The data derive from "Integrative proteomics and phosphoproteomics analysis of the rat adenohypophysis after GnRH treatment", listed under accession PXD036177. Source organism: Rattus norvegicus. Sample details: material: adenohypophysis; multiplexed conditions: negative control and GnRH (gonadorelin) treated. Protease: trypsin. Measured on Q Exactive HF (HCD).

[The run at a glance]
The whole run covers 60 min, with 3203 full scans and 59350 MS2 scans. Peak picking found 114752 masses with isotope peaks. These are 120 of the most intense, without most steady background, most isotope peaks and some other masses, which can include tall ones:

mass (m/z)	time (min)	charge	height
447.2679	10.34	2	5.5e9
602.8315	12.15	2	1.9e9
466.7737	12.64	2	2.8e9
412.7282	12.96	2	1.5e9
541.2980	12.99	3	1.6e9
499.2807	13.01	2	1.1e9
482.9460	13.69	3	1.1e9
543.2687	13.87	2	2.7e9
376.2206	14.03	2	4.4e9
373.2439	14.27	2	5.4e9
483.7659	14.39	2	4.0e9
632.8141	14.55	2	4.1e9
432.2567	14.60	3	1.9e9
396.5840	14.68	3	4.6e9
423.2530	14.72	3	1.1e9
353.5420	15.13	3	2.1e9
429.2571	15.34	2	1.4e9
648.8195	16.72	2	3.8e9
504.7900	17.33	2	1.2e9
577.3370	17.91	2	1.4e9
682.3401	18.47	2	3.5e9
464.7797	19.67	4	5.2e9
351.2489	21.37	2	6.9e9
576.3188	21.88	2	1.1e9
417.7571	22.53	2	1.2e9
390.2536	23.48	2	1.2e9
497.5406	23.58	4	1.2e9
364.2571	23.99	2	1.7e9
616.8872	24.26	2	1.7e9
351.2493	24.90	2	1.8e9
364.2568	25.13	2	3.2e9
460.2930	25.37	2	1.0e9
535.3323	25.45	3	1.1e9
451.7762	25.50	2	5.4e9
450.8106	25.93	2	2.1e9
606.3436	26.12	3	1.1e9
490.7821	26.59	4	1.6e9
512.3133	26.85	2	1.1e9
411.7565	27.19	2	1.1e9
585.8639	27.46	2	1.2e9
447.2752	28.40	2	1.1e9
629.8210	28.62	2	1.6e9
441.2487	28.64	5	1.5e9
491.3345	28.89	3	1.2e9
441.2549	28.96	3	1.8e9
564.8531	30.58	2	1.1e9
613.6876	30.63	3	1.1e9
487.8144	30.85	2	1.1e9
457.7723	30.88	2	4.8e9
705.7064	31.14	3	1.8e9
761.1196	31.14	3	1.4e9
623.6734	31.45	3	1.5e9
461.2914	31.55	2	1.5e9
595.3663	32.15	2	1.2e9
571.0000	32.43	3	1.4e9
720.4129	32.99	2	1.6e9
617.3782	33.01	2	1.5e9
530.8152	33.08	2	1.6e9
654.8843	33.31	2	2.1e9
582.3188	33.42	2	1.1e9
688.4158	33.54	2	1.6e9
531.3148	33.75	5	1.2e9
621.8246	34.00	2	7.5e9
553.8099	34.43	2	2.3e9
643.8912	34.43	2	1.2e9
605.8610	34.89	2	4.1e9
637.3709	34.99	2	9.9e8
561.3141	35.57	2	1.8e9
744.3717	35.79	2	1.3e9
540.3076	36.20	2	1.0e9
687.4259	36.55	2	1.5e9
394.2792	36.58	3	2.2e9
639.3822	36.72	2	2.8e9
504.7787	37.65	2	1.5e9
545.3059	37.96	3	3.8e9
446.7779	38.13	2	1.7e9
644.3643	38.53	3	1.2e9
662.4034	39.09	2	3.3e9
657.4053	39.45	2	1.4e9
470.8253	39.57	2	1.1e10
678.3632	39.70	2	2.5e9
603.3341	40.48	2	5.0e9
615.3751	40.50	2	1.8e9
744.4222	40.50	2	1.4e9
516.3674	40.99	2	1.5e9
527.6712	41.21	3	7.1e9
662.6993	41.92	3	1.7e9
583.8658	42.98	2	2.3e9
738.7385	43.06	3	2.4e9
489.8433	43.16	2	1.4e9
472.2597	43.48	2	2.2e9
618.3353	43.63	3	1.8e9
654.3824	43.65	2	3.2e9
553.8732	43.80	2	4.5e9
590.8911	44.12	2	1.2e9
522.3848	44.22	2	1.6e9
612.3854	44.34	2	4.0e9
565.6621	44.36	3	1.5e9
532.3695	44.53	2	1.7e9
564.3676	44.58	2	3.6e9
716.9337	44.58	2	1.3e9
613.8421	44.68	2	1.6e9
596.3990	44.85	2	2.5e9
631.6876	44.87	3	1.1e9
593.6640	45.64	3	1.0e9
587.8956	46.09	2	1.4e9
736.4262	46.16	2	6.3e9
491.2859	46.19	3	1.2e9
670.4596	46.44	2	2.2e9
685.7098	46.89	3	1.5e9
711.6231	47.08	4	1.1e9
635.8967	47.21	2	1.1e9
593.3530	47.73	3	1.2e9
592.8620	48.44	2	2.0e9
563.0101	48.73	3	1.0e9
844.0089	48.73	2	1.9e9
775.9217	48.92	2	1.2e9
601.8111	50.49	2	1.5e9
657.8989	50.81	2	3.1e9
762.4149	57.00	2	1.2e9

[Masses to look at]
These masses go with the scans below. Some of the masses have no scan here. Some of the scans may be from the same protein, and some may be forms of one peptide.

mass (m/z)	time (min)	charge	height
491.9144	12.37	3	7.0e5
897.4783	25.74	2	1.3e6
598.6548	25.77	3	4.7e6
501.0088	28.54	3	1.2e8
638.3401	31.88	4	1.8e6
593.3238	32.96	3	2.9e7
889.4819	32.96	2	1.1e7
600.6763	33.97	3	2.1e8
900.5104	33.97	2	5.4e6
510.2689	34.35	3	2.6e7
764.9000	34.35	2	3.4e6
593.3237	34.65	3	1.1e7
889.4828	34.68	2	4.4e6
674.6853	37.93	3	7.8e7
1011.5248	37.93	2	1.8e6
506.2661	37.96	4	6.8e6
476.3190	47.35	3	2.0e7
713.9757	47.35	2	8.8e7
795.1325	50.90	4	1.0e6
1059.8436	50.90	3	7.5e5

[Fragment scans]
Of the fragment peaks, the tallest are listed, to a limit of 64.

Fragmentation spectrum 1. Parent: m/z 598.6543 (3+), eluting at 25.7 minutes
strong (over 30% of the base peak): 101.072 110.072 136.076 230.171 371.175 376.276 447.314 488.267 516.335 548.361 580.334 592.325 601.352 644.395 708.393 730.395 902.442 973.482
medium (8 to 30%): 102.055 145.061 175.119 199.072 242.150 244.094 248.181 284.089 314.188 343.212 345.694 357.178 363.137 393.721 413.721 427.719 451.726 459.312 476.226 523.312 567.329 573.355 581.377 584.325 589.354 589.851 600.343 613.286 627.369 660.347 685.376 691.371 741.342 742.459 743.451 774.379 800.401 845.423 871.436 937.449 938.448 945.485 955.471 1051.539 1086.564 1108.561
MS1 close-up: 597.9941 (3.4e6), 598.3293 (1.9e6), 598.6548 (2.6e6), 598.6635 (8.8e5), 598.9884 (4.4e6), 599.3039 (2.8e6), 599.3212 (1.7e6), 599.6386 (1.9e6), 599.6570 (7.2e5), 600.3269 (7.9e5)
Annotation: 101.072 Imm-Q; 102.055 Imm-E; 230.171 intact tag; 242.150 int. GAL; 244.094 int. N[Deamidated]GA; 357.178 int. N[Deamidated]GAL; 376.276 y1; 459.312 y2-CH4SO; 488.267 b3; 516.335 y3-CH4SO; 523.312 y2; 573.355 a4; 580.334 y3; 584.325 b4-NH3; 601.352 b4; 644.395 y4-CH4SO; 691.371 y4-NH3; 708.393 y4; 730.395 b5; 845.423 b6; 902.442 b7; 945.485 a8; 955.471 b8-H2O; 973.482 b8; 1086.564 b9
Hits:
1. [TMT6plex]-NSGIEN[Deamidated]GALQGM[Oxidation]K[TMT6plex] (secure, 99%)
From: Decorin (Dcn, Q01129)

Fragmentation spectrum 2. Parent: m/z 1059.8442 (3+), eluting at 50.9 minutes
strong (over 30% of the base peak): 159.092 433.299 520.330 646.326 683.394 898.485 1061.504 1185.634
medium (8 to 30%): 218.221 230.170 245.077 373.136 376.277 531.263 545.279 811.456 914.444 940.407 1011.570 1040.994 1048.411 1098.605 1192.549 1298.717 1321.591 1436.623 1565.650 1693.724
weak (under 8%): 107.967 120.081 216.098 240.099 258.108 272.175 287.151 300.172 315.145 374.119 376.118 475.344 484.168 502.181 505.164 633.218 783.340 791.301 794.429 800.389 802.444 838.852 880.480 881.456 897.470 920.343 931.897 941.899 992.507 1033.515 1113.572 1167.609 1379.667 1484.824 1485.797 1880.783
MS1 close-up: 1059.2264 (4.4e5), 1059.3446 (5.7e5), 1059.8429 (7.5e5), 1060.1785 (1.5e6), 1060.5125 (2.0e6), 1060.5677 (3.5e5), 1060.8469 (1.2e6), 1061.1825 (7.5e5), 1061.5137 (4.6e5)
Annotation: 120.081 Imm-F; 159.092 Imm-W; 216.098 int. SQ; 230.170 intact tag; 240.099 int. EQ-H2O; 245.077 int. ED; 258.108 int. EQ; 272.175 int. WL-CO; 287.151 int. QW-CO; 300.172 int. WL; 315.145 int. QW; 373.136 int. DEQ; 374.119 int. EDE; 376.118 int. MED; 376.277 y1; 433.299 y2; 502.181 int. EDEQ; 505.164 int. MEDE; 520.330 y3; 545.279 b3; 646.326 b4; 683.394 y4; 794.429 y5-NH3; 811.456 y5; 880.480 y6-H2O; 881.456 y6-NH3; 898.485 y6; 914.444 b7; 1011.570 y7; 1033.515 a8; 1061.504 b8; 1098.605 y8; 1185.634 y9; 1192.549 b9; 1298.717 y10; 1321.591 b10; 1436.623 b11; 1693.724 b13
Hits:
1. [TMT6plex]-EGETPGNFMEDEQWLSSISQYSGK[TMT6plex] (secure, 99%)
From: SPARC/osteonectin, cwcv and kazal like domains proteoglycan 2 (Spock2, A0ABK0M3A9)

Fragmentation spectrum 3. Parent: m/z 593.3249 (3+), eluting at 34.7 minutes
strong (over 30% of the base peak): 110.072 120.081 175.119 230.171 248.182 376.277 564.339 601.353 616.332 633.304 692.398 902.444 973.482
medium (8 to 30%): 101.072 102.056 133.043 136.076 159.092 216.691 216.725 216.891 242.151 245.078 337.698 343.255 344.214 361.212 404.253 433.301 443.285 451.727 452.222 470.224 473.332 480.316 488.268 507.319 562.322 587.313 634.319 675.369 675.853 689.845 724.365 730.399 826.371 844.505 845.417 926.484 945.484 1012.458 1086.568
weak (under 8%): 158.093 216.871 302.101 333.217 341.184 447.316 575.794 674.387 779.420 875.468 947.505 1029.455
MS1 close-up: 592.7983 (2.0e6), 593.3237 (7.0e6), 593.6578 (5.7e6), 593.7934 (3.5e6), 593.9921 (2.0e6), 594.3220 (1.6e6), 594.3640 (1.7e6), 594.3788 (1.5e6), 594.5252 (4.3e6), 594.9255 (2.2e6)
Compared with scan 1, this peptide measures about 15.99 Da lighter. Shared peaks include that scan's b3, b4, b5, b6, b7, b8, b9 and y1. Shifted by that mass: that scan's y2 to 507.319, y3 to 564.339, y4 to 692.398.
Annotation: 101.072 Imm-Q; 102.056 Imm-E; 230.171 intact tag; 242.151 int. GAL; 302.101 int. EN[Deamidated]G; 344.214 b1; 376.277 y1; 488.268 b3; 507.319 y2; 564.339 y3; 601.353 b4; 674.387 y4-H2O; 675.369 y4-NH3; 692.398 y4; 730.399 b5; 845.417 b6; 902.444 b7; 945.484 a8; 973.482 b8; 1086.568 b9
Hits:
1. [TMT6plex]-NSGIEN[Deamidated]GALQGMK[TMT6plex] (secure, 99%)
From: Decorin (Dcn, Q01129)

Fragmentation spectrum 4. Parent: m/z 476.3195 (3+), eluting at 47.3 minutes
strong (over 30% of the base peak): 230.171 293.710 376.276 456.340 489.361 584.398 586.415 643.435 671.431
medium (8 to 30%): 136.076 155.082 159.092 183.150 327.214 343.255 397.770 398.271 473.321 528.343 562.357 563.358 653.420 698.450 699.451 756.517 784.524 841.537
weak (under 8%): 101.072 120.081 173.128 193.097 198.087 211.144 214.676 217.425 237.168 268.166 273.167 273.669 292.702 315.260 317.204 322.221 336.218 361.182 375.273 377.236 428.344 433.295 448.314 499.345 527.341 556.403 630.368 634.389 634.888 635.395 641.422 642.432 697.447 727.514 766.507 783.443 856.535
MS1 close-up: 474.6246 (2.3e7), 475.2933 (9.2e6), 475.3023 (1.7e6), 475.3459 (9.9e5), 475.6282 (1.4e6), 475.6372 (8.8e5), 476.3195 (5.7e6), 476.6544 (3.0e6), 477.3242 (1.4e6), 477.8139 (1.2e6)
Annotation: 101.072 Imm-Q; 155.082 int. GP; 183.150 int. PL-CO; 211.144 int. PL; 230.171 intact tag; 268.166 int. LGP; 293.710 y3(2+); 315.260 a1; 322.221 y4(2+); 343.255 b1; 376.276 y1; 428.344 a2; 456.340 b2; 489.361 y2; 556.403 a3; 584.398 b3; 586.415 y3; 643.435 y4; 653.420 b4-H2O; 671.431 b4; 756.517 y5; 766.507 b5-H2O; 841.537 b6
Hits:
1. [TMT6plex]-LIQSLGPLK[TMT6plex] (secure, 99%)
From: inositol-1,4-bisphosphate 1-phosphatase (Inpp1, A0ABK0LV86)

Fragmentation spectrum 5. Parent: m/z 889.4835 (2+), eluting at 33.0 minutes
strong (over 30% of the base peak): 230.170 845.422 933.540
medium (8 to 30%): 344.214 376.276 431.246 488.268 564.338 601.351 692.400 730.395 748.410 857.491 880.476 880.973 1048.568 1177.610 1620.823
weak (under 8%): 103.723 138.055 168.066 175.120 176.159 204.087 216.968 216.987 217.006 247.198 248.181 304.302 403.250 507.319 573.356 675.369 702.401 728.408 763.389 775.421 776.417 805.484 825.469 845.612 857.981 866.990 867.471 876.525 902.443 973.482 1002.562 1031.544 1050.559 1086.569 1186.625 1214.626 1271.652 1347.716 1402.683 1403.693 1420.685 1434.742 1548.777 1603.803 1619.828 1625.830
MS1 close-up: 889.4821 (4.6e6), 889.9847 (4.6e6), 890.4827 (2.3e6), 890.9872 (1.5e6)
Same neutral mass as scan 3, at another charge, but 2 min earlier. The peaks in common include scan 3's b6, b7, b8, b9, y1, y2, y3 and y4.
Annotation: 230.170 intact tag; 344.214 b1; 376.276 y1; 403.250 a2; 431.246 b2; 488.268 b3; 507.319 y2; 564.338 y3; 573.356 a4; 601.351 b4; 675.369 y4-NH3; 692.400 y4; 702.401 a5; 730.395 b5; 805.484 y5; 845.422 b6; 876.525 y6; 880.476 p-H2O(2+); 880.973 p-NH3(2+); 902.443 b7; 933.540 y7; 973.482 b8; 1031.544 y8-NH3; 1048.568 y8; 1086.569 b9; 1177.610 y9; 1186.625 a10; 1214.626 b10; 1271.652 b11; 1347.716 y11; 1402.683 b12; 1403.693 b12 iso1; 1434.742 y12
Hits:
1. [TMT6plex]-NSGIEN[Deamidated]GALQGMK[TMT6plex] (secure, 99%)
From: Decorin (Dcn, Q01129)

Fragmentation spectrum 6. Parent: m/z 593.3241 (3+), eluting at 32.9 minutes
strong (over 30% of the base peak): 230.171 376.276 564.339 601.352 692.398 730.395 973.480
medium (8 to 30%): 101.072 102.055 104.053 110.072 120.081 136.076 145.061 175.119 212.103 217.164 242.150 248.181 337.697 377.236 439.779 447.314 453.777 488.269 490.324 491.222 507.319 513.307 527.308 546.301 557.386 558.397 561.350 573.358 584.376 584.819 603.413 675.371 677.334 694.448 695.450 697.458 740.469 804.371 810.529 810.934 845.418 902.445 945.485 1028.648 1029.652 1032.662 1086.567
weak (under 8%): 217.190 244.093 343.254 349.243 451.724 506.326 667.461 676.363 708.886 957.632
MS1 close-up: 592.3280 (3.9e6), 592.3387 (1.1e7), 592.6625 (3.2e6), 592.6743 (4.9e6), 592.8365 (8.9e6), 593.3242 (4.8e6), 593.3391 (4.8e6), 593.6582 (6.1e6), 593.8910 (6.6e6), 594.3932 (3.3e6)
Same neutral mass as scan 5, in a different charge state and at about the same time. Recurring here: that scan's b6, b7, b8, b9, y1, y2, y3 and y4.
Annotation: 101.072 Imm-Q; 102.055 Imm-E; 104.053 Imm-M; 230.171 intact tag; 242.150 int. GAL; 244.093 int. N[Deamidated]GA; 376.276 y1; 488.269 b3; 507.319 y2; 564.339 y3; 573.358 a4; 601.352 b4; 675.371 y4-NH3; 692.398 y4; 730.395 b5; 845.418 b6; 902.445 b7; 945.485 a8; 973.480 b8; 1086.567 b9
Hits:
1. [TMT6plex]-NSGIEN[Deamidated]GALQGMK[TMT6plex] (secure, 99%)
From: Decorin (Dcn, Q01129)

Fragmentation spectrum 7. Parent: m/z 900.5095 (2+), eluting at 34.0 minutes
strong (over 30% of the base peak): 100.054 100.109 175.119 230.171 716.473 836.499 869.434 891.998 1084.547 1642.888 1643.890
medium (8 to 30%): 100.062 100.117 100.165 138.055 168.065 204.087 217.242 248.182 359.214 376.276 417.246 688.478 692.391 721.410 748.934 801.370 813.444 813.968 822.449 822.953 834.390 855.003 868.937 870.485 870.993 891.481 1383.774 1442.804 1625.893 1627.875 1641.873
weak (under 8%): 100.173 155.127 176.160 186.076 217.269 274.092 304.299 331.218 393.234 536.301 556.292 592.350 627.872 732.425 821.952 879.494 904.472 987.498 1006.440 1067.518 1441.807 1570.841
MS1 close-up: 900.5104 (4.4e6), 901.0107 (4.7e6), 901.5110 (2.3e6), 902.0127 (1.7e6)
Annotation: 175.119 y1; 230.171 intact tag; 331.218 a1; 359.214 b1; 417.246 y3; 592.350 b6(2+); 627.872 b7(2+); 688.478 a2; 692.391 b8(2+); 716.473 b2; 721.410 y10(2+); 748.934 b9(2+); 891.998 p-NH3(2+); 987.498 y8; 1067.518 y9-NH3; 1084.547 y9; 1383.774 b8; 1441.807 y10; 1442.804 y10 iso1; 1625.893 b10
Hits:
1. [TMT6plex]-EK[TMT6plex]PPC[Carbamidomethyl]LAELER (secure, 99%)
From: SPARC/osteonectin, cwcv and kazal like domains proteoglycan 2 (Spock2, A0ABK0M3A9)

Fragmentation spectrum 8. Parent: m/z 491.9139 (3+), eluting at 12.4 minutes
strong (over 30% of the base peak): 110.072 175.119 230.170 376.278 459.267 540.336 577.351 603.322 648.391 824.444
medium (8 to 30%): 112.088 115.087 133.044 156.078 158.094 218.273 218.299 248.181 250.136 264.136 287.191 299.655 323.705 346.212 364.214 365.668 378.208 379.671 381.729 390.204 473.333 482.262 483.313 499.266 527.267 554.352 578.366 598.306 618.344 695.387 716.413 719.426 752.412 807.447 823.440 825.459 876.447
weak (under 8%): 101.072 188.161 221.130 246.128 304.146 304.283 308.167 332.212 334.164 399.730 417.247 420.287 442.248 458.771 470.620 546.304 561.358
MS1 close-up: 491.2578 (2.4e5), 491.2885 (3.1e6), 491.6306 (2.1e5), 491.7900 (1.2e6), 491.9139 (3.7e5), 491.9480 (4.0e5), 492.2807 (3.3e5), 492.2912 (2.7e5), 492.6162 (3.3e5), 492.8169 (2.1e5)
Annotation: 110.072 Imm-H; 112.088 Imm-R-NH3; 133.044 Imm-C(cam); 158.094 y1-NH3; 175.119 y1; 230.170 intact tag; 264.136 b2(2+); 299.655 b3(2+); 379.671 b4(2+); 390.204 b1; 499.266 a2; 527.267 b2; 546.304 y5; 598.306 b3; 603.322 y6; 716.413 y7; 876.447 y8
Hits:
1. [TMT6plex]-C[Carbamidomethyl]HAC[Carbamidomethyl]IGGTNVR (secure, 99%)
From: Eukaryotic initiation factor 4A-II (Eif4a2, Q5RKI1)

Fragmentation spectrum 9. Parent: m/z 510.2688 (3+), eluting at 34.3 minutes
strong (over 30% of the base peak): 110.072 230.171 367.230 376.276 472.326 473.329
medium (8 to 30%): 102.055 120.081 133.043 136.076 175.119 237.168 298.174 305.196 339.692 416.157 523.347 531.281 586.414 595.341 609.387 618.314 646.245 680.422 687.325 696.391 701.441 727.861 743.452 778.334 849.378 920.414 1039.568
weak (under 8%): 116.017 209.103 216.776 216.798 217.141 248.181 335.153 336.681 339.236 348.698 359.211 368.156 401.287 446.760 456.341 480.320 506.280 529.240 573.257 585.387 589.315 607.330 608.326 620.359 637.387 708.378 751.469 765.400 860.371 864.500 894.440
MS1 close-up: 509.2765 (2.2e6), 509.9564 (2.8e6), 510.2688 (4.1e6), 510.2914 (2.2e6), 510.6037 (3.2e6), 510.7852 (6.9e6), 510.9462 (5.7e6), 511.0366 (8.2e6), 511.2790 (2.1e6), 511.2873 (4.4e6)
Annotation: 110.072 Imm-H; 133.043 Imm-C(cam); 175.119 y1; 230.171 intact tag; 305.196 y5(2+); 401.287 y3; 472.326 y4; 529.240 b7(2+); 531.281 b2; 609.387 y5; 618.314 b3; 680.422 y6; 751.469 y7; 778.334 b4; 849.378 b5; 920.414 b6
Hits:
1. [TMT6plex]-WDSC[Carbamidomethyl]AAHAILR (secure, 99%)
From: inositol-1,4-bisphosphate 1-phosphatase (Inpp1, A0ABK0LV86)
Likely co-fragmented peptide: [TMT6plex]-HLDTLTEHYDIPK[TMT6plex] (4+), giving 376.276 y1; 473.329 y2; 586.414 y3; 595.341 b3; 696.391 b4; 701.441 y4; 864.500 y5; 1039.568 b7

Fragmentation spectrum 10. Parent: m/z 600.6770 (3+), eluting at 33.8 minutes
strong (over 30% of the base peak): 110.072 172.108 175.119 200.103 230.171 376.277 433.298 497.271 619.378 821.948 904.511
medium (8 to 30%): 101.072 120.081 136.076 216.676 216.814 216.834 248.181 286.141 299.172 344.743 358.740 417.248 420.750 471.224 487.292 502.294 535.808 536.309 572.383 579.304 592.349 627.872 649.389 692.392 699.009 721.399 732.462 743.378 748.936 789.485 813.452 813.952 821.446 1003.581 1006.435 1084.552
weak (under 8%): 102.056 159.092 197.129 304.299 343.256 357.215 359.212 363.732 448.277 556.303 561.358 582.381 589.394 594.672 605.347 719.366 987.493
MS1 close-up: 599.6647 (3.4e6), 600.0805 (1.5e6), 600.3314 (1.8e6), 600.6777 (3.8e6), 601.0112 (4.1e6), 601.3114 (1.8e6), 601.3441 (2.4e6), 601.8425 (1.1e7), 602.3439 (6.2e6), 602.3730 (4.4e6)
Same neutral mass as scan 7, at another charge and at about the same time. Recurring here: that scan's b7(2+), b8(2+), b9(2+), y1, y3, y8, y9 and y10(2+).
Annotation: 102.056 Imm-E; 175.119 y1; 230.171 intact tag; 358.740 b2(2+); 359.212 b1; 417.248 y3; 535.808 b5(2+); 592.349 b6(2+); 594.672 p-H2O(3+); 627.872 b7(2+); 692.392 b8(2+); 721.399 y10(2+); 748.936 b9(2+); 813.452 b10(2+); 813.952 b10(2+) iso1; 987.493 y8; 1084.552 y9
Hits:
1. [TMT6plex]-EK[TMT6plex]PPC[Carbamidomethyl]LAELER (secure, 99%)
From: SPARC/osteonectin, cwcv and kazal like domains proteoglycan 2 (Spock2, A0ABK0M3A9)

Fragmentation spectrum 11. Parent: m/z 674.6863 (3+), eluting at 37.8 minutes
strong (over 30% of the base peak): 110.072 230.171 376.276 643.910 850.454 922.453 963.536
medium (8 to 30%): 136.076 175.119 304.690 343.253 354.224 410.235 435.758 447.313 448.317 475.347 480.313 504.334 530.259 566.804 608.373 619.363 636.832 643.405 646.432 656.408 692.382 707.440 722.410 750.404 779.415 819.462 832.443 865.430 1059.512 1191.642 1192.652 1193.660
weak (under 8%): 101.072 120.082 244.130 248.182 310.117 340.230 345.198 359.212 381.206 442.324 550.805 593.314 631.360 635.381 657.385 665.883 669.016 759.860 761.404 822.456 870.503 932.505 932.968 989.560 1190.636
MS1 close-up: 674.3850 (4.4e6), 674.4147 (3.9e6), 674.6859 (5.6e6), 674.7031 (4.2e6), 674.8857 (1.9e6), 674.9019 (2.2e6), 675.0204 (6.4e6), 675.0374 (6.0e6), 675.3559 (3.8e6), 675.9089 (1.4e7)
Annotation: 101.072 Imm-Q; 110.072 Imm-H; 120.082 Imm-F; 230.171 intact tag; 310.117 int. HGD; 345.198 b1; 376.276 y1; 504.334 y2; 530.259 y7(2+); 550.805 b8(2+); 593.314 b3; 619.363 y3; 636.832 b10(2+); 669.016 p-NH3(3+); 692.382 b4; 750.404 y4; 759.860 b12(2+); 761.404 b5-H2O; 779.415 b5; 822.456 a6; 832.443 b6-H2O; 850.454 b6; 865.430 y5; 922.453 y6; 963.536 b7; 1059.512 y7
Hits:
1. [TMT6plex]-DFTVSALHGDMDQK[TMT6plex] (secure, 99%)
From: Eukaryotic initiation factor 4A-II (Eif4a2, Q5RKI1)
Likely co-fragmented peptide: [TMT6plex]-LHQVYFDAPSC[Carbamidomethyl]VK[TMT6plex] (3+), giving 475.347 y2; 480.313 b2; 608.373 b3; 707.440 b4; 722.410 y4; 819.462 y5; 870.503 b5

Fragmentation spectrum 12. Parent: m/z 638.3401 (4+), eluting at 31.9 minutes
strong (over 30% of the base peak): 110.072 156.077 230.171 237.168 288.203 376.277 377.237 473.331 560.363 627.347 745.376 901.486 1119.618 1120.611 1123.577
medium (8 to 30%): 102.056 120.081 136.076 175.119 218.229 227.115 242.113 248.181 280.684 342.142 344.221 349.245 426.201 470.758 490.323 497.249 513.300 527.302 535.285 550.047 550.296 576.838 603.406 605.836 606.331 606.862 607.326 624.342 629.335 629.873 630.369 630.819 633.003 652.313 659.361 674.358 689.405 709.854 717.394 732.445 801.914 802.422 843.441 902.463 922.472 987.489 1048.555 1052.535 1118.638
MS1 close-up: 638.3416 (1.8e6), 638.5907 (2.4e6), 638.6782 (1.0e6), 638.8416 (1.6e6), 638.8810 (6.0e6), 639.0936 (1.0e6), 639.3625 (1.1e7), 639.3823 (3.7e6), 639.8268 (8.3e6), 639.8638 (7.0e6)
Annotation: 102.056 Imm-E; 110.072 Imm-H; 230.171 intact tag; 237.168 y2(2+); 280.684 y3(2+); 376.277 y1; 473.331 y2; 497.249 b11(3+); 560.363 y3; 624.342 y10(2+); 689.405 y4; 709.854 b10(2+); 745.376 b11(2+); 801.914 b12(2+); 802.422 b5; 843.441 b13-H2O(2+); 901.486 b6; 922.472 b15-H2O(2+); 987.489 b16-NH3(2+)
Hits:
1. [TMT6plex]-WAVSEVQHHDAITGTESPK[TMT6plex] (secure, 99%)
From: Ab2-450 (Man2b2, Q7TP34)

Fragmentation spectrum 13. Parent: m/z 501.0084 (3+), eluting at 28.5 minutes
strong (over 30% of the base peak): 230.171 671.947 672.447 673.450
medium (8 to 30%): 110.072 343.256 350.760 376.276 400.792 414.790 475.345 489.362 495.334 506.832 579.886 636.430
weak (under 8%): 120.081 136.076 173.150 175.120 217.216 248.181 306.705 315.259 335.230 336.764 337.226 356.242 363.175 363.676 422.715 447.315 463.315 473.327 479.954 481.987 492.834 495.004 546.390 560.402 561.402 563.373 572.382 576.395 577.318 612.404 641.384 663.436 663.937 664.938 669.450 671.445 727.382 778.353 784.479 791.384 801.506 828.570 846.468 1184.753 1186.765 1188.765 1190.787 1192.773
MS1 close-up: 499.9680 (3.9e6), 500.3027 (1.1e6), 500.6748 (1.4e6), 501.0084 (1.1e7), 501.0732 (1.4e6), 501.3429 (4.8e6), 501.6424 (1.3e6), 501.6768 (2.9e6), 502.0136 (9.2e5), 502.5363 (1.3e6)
Annotation: 230.171 intact tag; 315.259 a1; 337.226 y4(2+); 343.256 b1; 350.760 b2(2+); 376.276 y1; 414.790 b3(2+); 463.315 b4(2+); 489.362 y2; 495.004 p-H2O(3+); 495.334 p-NH3(3+); 506.832 b5(2+); 563.373 b6(2+); 576.395 y3; 579.886 y6(2+); 673.450 y4; 784.479 y5-NH3; 801.506 y5; 828.570 b3
Hits:
1. [TMT6plex]-IK[TMT6plex]QPSLK[TMT6plex] (secure, 99%)
From: SPARC/osteonectin, cwcv and kazal like domains proteoglycan 2 (Spock2, A0ABK0M3A9)

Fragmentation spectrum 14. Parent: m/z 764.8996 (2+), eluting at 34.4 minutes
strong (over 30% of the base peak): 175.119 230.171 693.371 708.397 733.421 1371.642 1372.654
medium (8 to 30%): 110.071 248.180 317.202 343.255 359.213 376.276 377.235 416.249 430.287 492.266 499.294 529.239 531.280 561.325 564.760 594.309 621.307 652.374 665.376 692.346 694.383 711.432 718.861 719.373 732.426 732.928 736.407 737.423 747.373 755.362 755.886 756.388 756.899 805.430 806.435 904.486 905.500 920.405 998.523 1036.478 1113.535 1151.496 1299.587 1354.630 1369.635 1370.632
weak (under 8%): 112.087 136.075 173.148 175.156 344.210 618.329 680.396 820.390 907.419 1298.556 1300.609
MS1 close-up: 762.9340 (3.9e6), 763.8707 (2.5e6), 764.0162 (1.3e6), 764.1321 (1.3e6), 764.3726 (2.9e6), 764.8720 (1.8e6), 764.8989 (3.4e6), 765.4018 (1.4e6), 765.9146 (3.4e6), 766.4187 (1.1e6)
The same neutral mass as scan 9, in a different charge state and at about the same time. Recurring here: that scan's b2, b6, b7(2+) and y1.
Annotation: 110.071 Imm-H; 112.087 Imm-R-NH3; 175.119 y1; 230.171 intact tag; 416.249 b1; 529.239 b7(2+); 531.280 b2; 564.760 b8(2+); 621.307 b9(2+); 755.886 p-H2O(2+); 756.388 p-NH3(2+); 920.405 b6; 998.523 y9; 1113.535 y10
Hits:
1. [TMT6plex]-WDSC[Carbamidomethyl]AAHAILR (secure, 99%)
From: inositol-1,4-bisphosphate 1-phosphatase (Inpp1, A0ABK0LV86)

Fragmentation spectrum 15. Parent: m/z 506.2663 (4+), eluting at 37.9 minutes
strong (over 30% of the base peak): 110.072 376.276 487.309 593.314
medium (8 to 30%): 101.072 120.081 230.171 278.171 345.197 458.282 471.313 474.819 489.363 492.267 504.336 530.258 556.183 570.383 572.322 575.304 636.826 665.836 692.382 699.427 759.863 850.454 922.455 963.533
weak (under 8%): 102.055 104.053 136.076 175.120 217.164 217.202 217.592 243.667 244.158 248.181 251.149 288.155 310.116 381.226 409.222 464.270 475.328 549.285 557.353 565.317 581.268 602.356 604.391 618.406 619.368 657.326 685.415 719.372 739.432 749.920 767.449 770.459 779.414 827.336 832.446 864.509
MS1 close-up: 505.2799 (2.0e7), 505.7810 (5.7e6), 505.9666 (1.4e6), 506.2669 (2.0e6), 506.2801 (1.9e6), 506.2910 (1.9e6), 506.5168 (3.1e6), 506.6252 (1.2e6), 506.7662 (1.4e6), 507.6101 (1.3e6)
The same neutral mass as scan 11, in a different charge state and at about the same time. Shared peaks include scan 11's b7, b10(2+), b12(2+), y1, y2, y3, y6 and y7(2+).
Annotation: 101.072 Imm-Q; 104.053 Imm-M; 110.072 Imm-H; 120.081 Imm-F; 230.171 intact tag; 244.158 y2-NH3(2+); 251.149 int. LH; 288.155 int. TVS; 310.116 int. HGD; 345.197 b1; 376.276 y1; 409.222 int. SALH; 464.270 a2; 487.309 y2-NH3; 492.267 b2; 504.336 y2; 530.258 y7(2+); 565.317 a3; 575.304 b3-H2O; 593.314 b3; 619.368 y3; 636.826 b10(2+); 657.326 y10-NH3(2+); 665.836 y10(2+); 692.382 b4; 759.863 b12(2+); 779.414 b5; 832.446 b6-H2O; 850.454 b6; 922.455 y6; 963.533 b7
Hits:
1. [TMT6plex]-DFTVSALHGDMDQK[TMT6plex] (secure, 99%)
From: Eukaryotic initiation factor 4A-II (Eif4a2, Q5RKI1)
Likely co-fragmented peptide: [TMT6plex]-LQVEAQELK[TMT6plex] (3+), giving 471.313 b2; 489.363 y2; 570.383 b3; 618.406 y3; 699.427 b4; 770.459 b5

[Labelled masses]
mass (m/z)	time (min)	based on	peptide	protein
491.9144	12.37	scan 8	[TMT6plex]-C[Carbamidomethyl]HAC[Carbamidomethyl]IGGTNVR	Eif4a2
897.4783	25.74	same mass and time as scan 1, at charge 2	[TMT6plex]-NSGIEN[Deamidated]GALQGM[Oxidation]K[TMT6plex]	Dcn
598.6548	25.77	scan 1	[TMT6plex]-NSGIEN[Deamidated]GALQGM[Oxidation]K[TMT6plex]	Dcn
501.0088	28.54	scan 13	[TMT6plex]-IK[TMT6plex]QPSLK[TMT6plex]	Spock2
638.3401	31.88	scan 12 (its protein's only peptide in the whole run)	[TMT6plex]-WAVSEVQHHDAITGTESPK[TMT6plex]	Man2b2 (rests on one peptide)
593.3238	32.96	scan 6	[TMT6plex]-NSGIEN[Deamidated]GALQGMK[TMT6plex]	Dcn
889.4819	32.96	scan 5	[TMT6plex]-NSGIEN[Deamidated]GALQGMK[TMT6plex]	Dcn
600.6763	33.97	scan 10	[TMT6plex]-EK[TMT6plex]PPC[Carbamidomethyl]LAELER	Spock2
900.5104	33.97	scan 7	[TMT6plex]-EK[TMT6plex]PPC[Carbamidomethyl]LAELER	Spock2
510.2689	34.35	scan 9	[TMT6plex]-WDSC[Carbamidomethyl]AAHAILR	Inpp1
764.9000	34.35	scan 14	[TMT6plex]-WDSC[Carbamidomethyl]AAHAILR	Inpp1
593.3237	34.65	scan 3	[TMT6plex]-NSGIEN[Deamidated]GALQGMK[TMT6plex]	Dcn
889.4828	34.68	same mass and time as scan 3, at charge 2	[TMT6plex]-NSGIEN[Deamidated]GALQGMK[TMT6plex]	Dcn
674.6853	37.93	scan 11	[TMT6plex]-DFTVSALHGDMDQK[TMT6plex]	Eif4a2
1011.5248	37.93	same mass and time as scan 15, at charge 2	[TMT6plex]-DFTVSALHGDMDQK[TMT6plex]	Eif4a2
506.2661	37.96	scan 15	[TMT6plex]-DFTVSALHGDMDQK[TMT6plex]	Eif4a2
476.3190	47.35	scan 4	[TMT6plex]-LIQSLGPLK[TMT6plex]	Inpp1
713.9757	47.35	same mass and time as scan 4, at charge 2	[TMT6plex]-LIQSLGPLK[TMT6plex]	Inpp1
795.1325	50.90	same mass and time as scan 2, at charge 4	[TMT6plex]-EGETPGNFMEDEQWLSSISQYSGK[TMT6plex]	Spock2
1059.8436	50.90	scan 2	[TMT6plex]-EGETPGNFMEDEQWLSSISQYSGK[TMT6plex]	Spock2

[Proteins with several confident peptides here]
- Scans 2, 7, 10 and 13: 3 peptides of SPARC/osteonectin, cwcv and kazal like domains proteoglycan 2 (Spock2, A0ABK0M3A9). These scans cover residues 31-54, 121-127 and 308-318 of its 464 residues.
- Scans 4, 9 and 14: 2 peptides of inositol-1,4-bisphosphate 1-phosphatase (Inpp1, A0ABK0LV86). These scans cover residues 359-369 and 432-440 of its 443 residues.
- Scans 8, 11 and 15: 2 peptides of Eukaryotic initiation factor 4A-II (Eif4a2, Q5RKI1). These scans cover residues 132-142 and 297-310 of its 407 residues.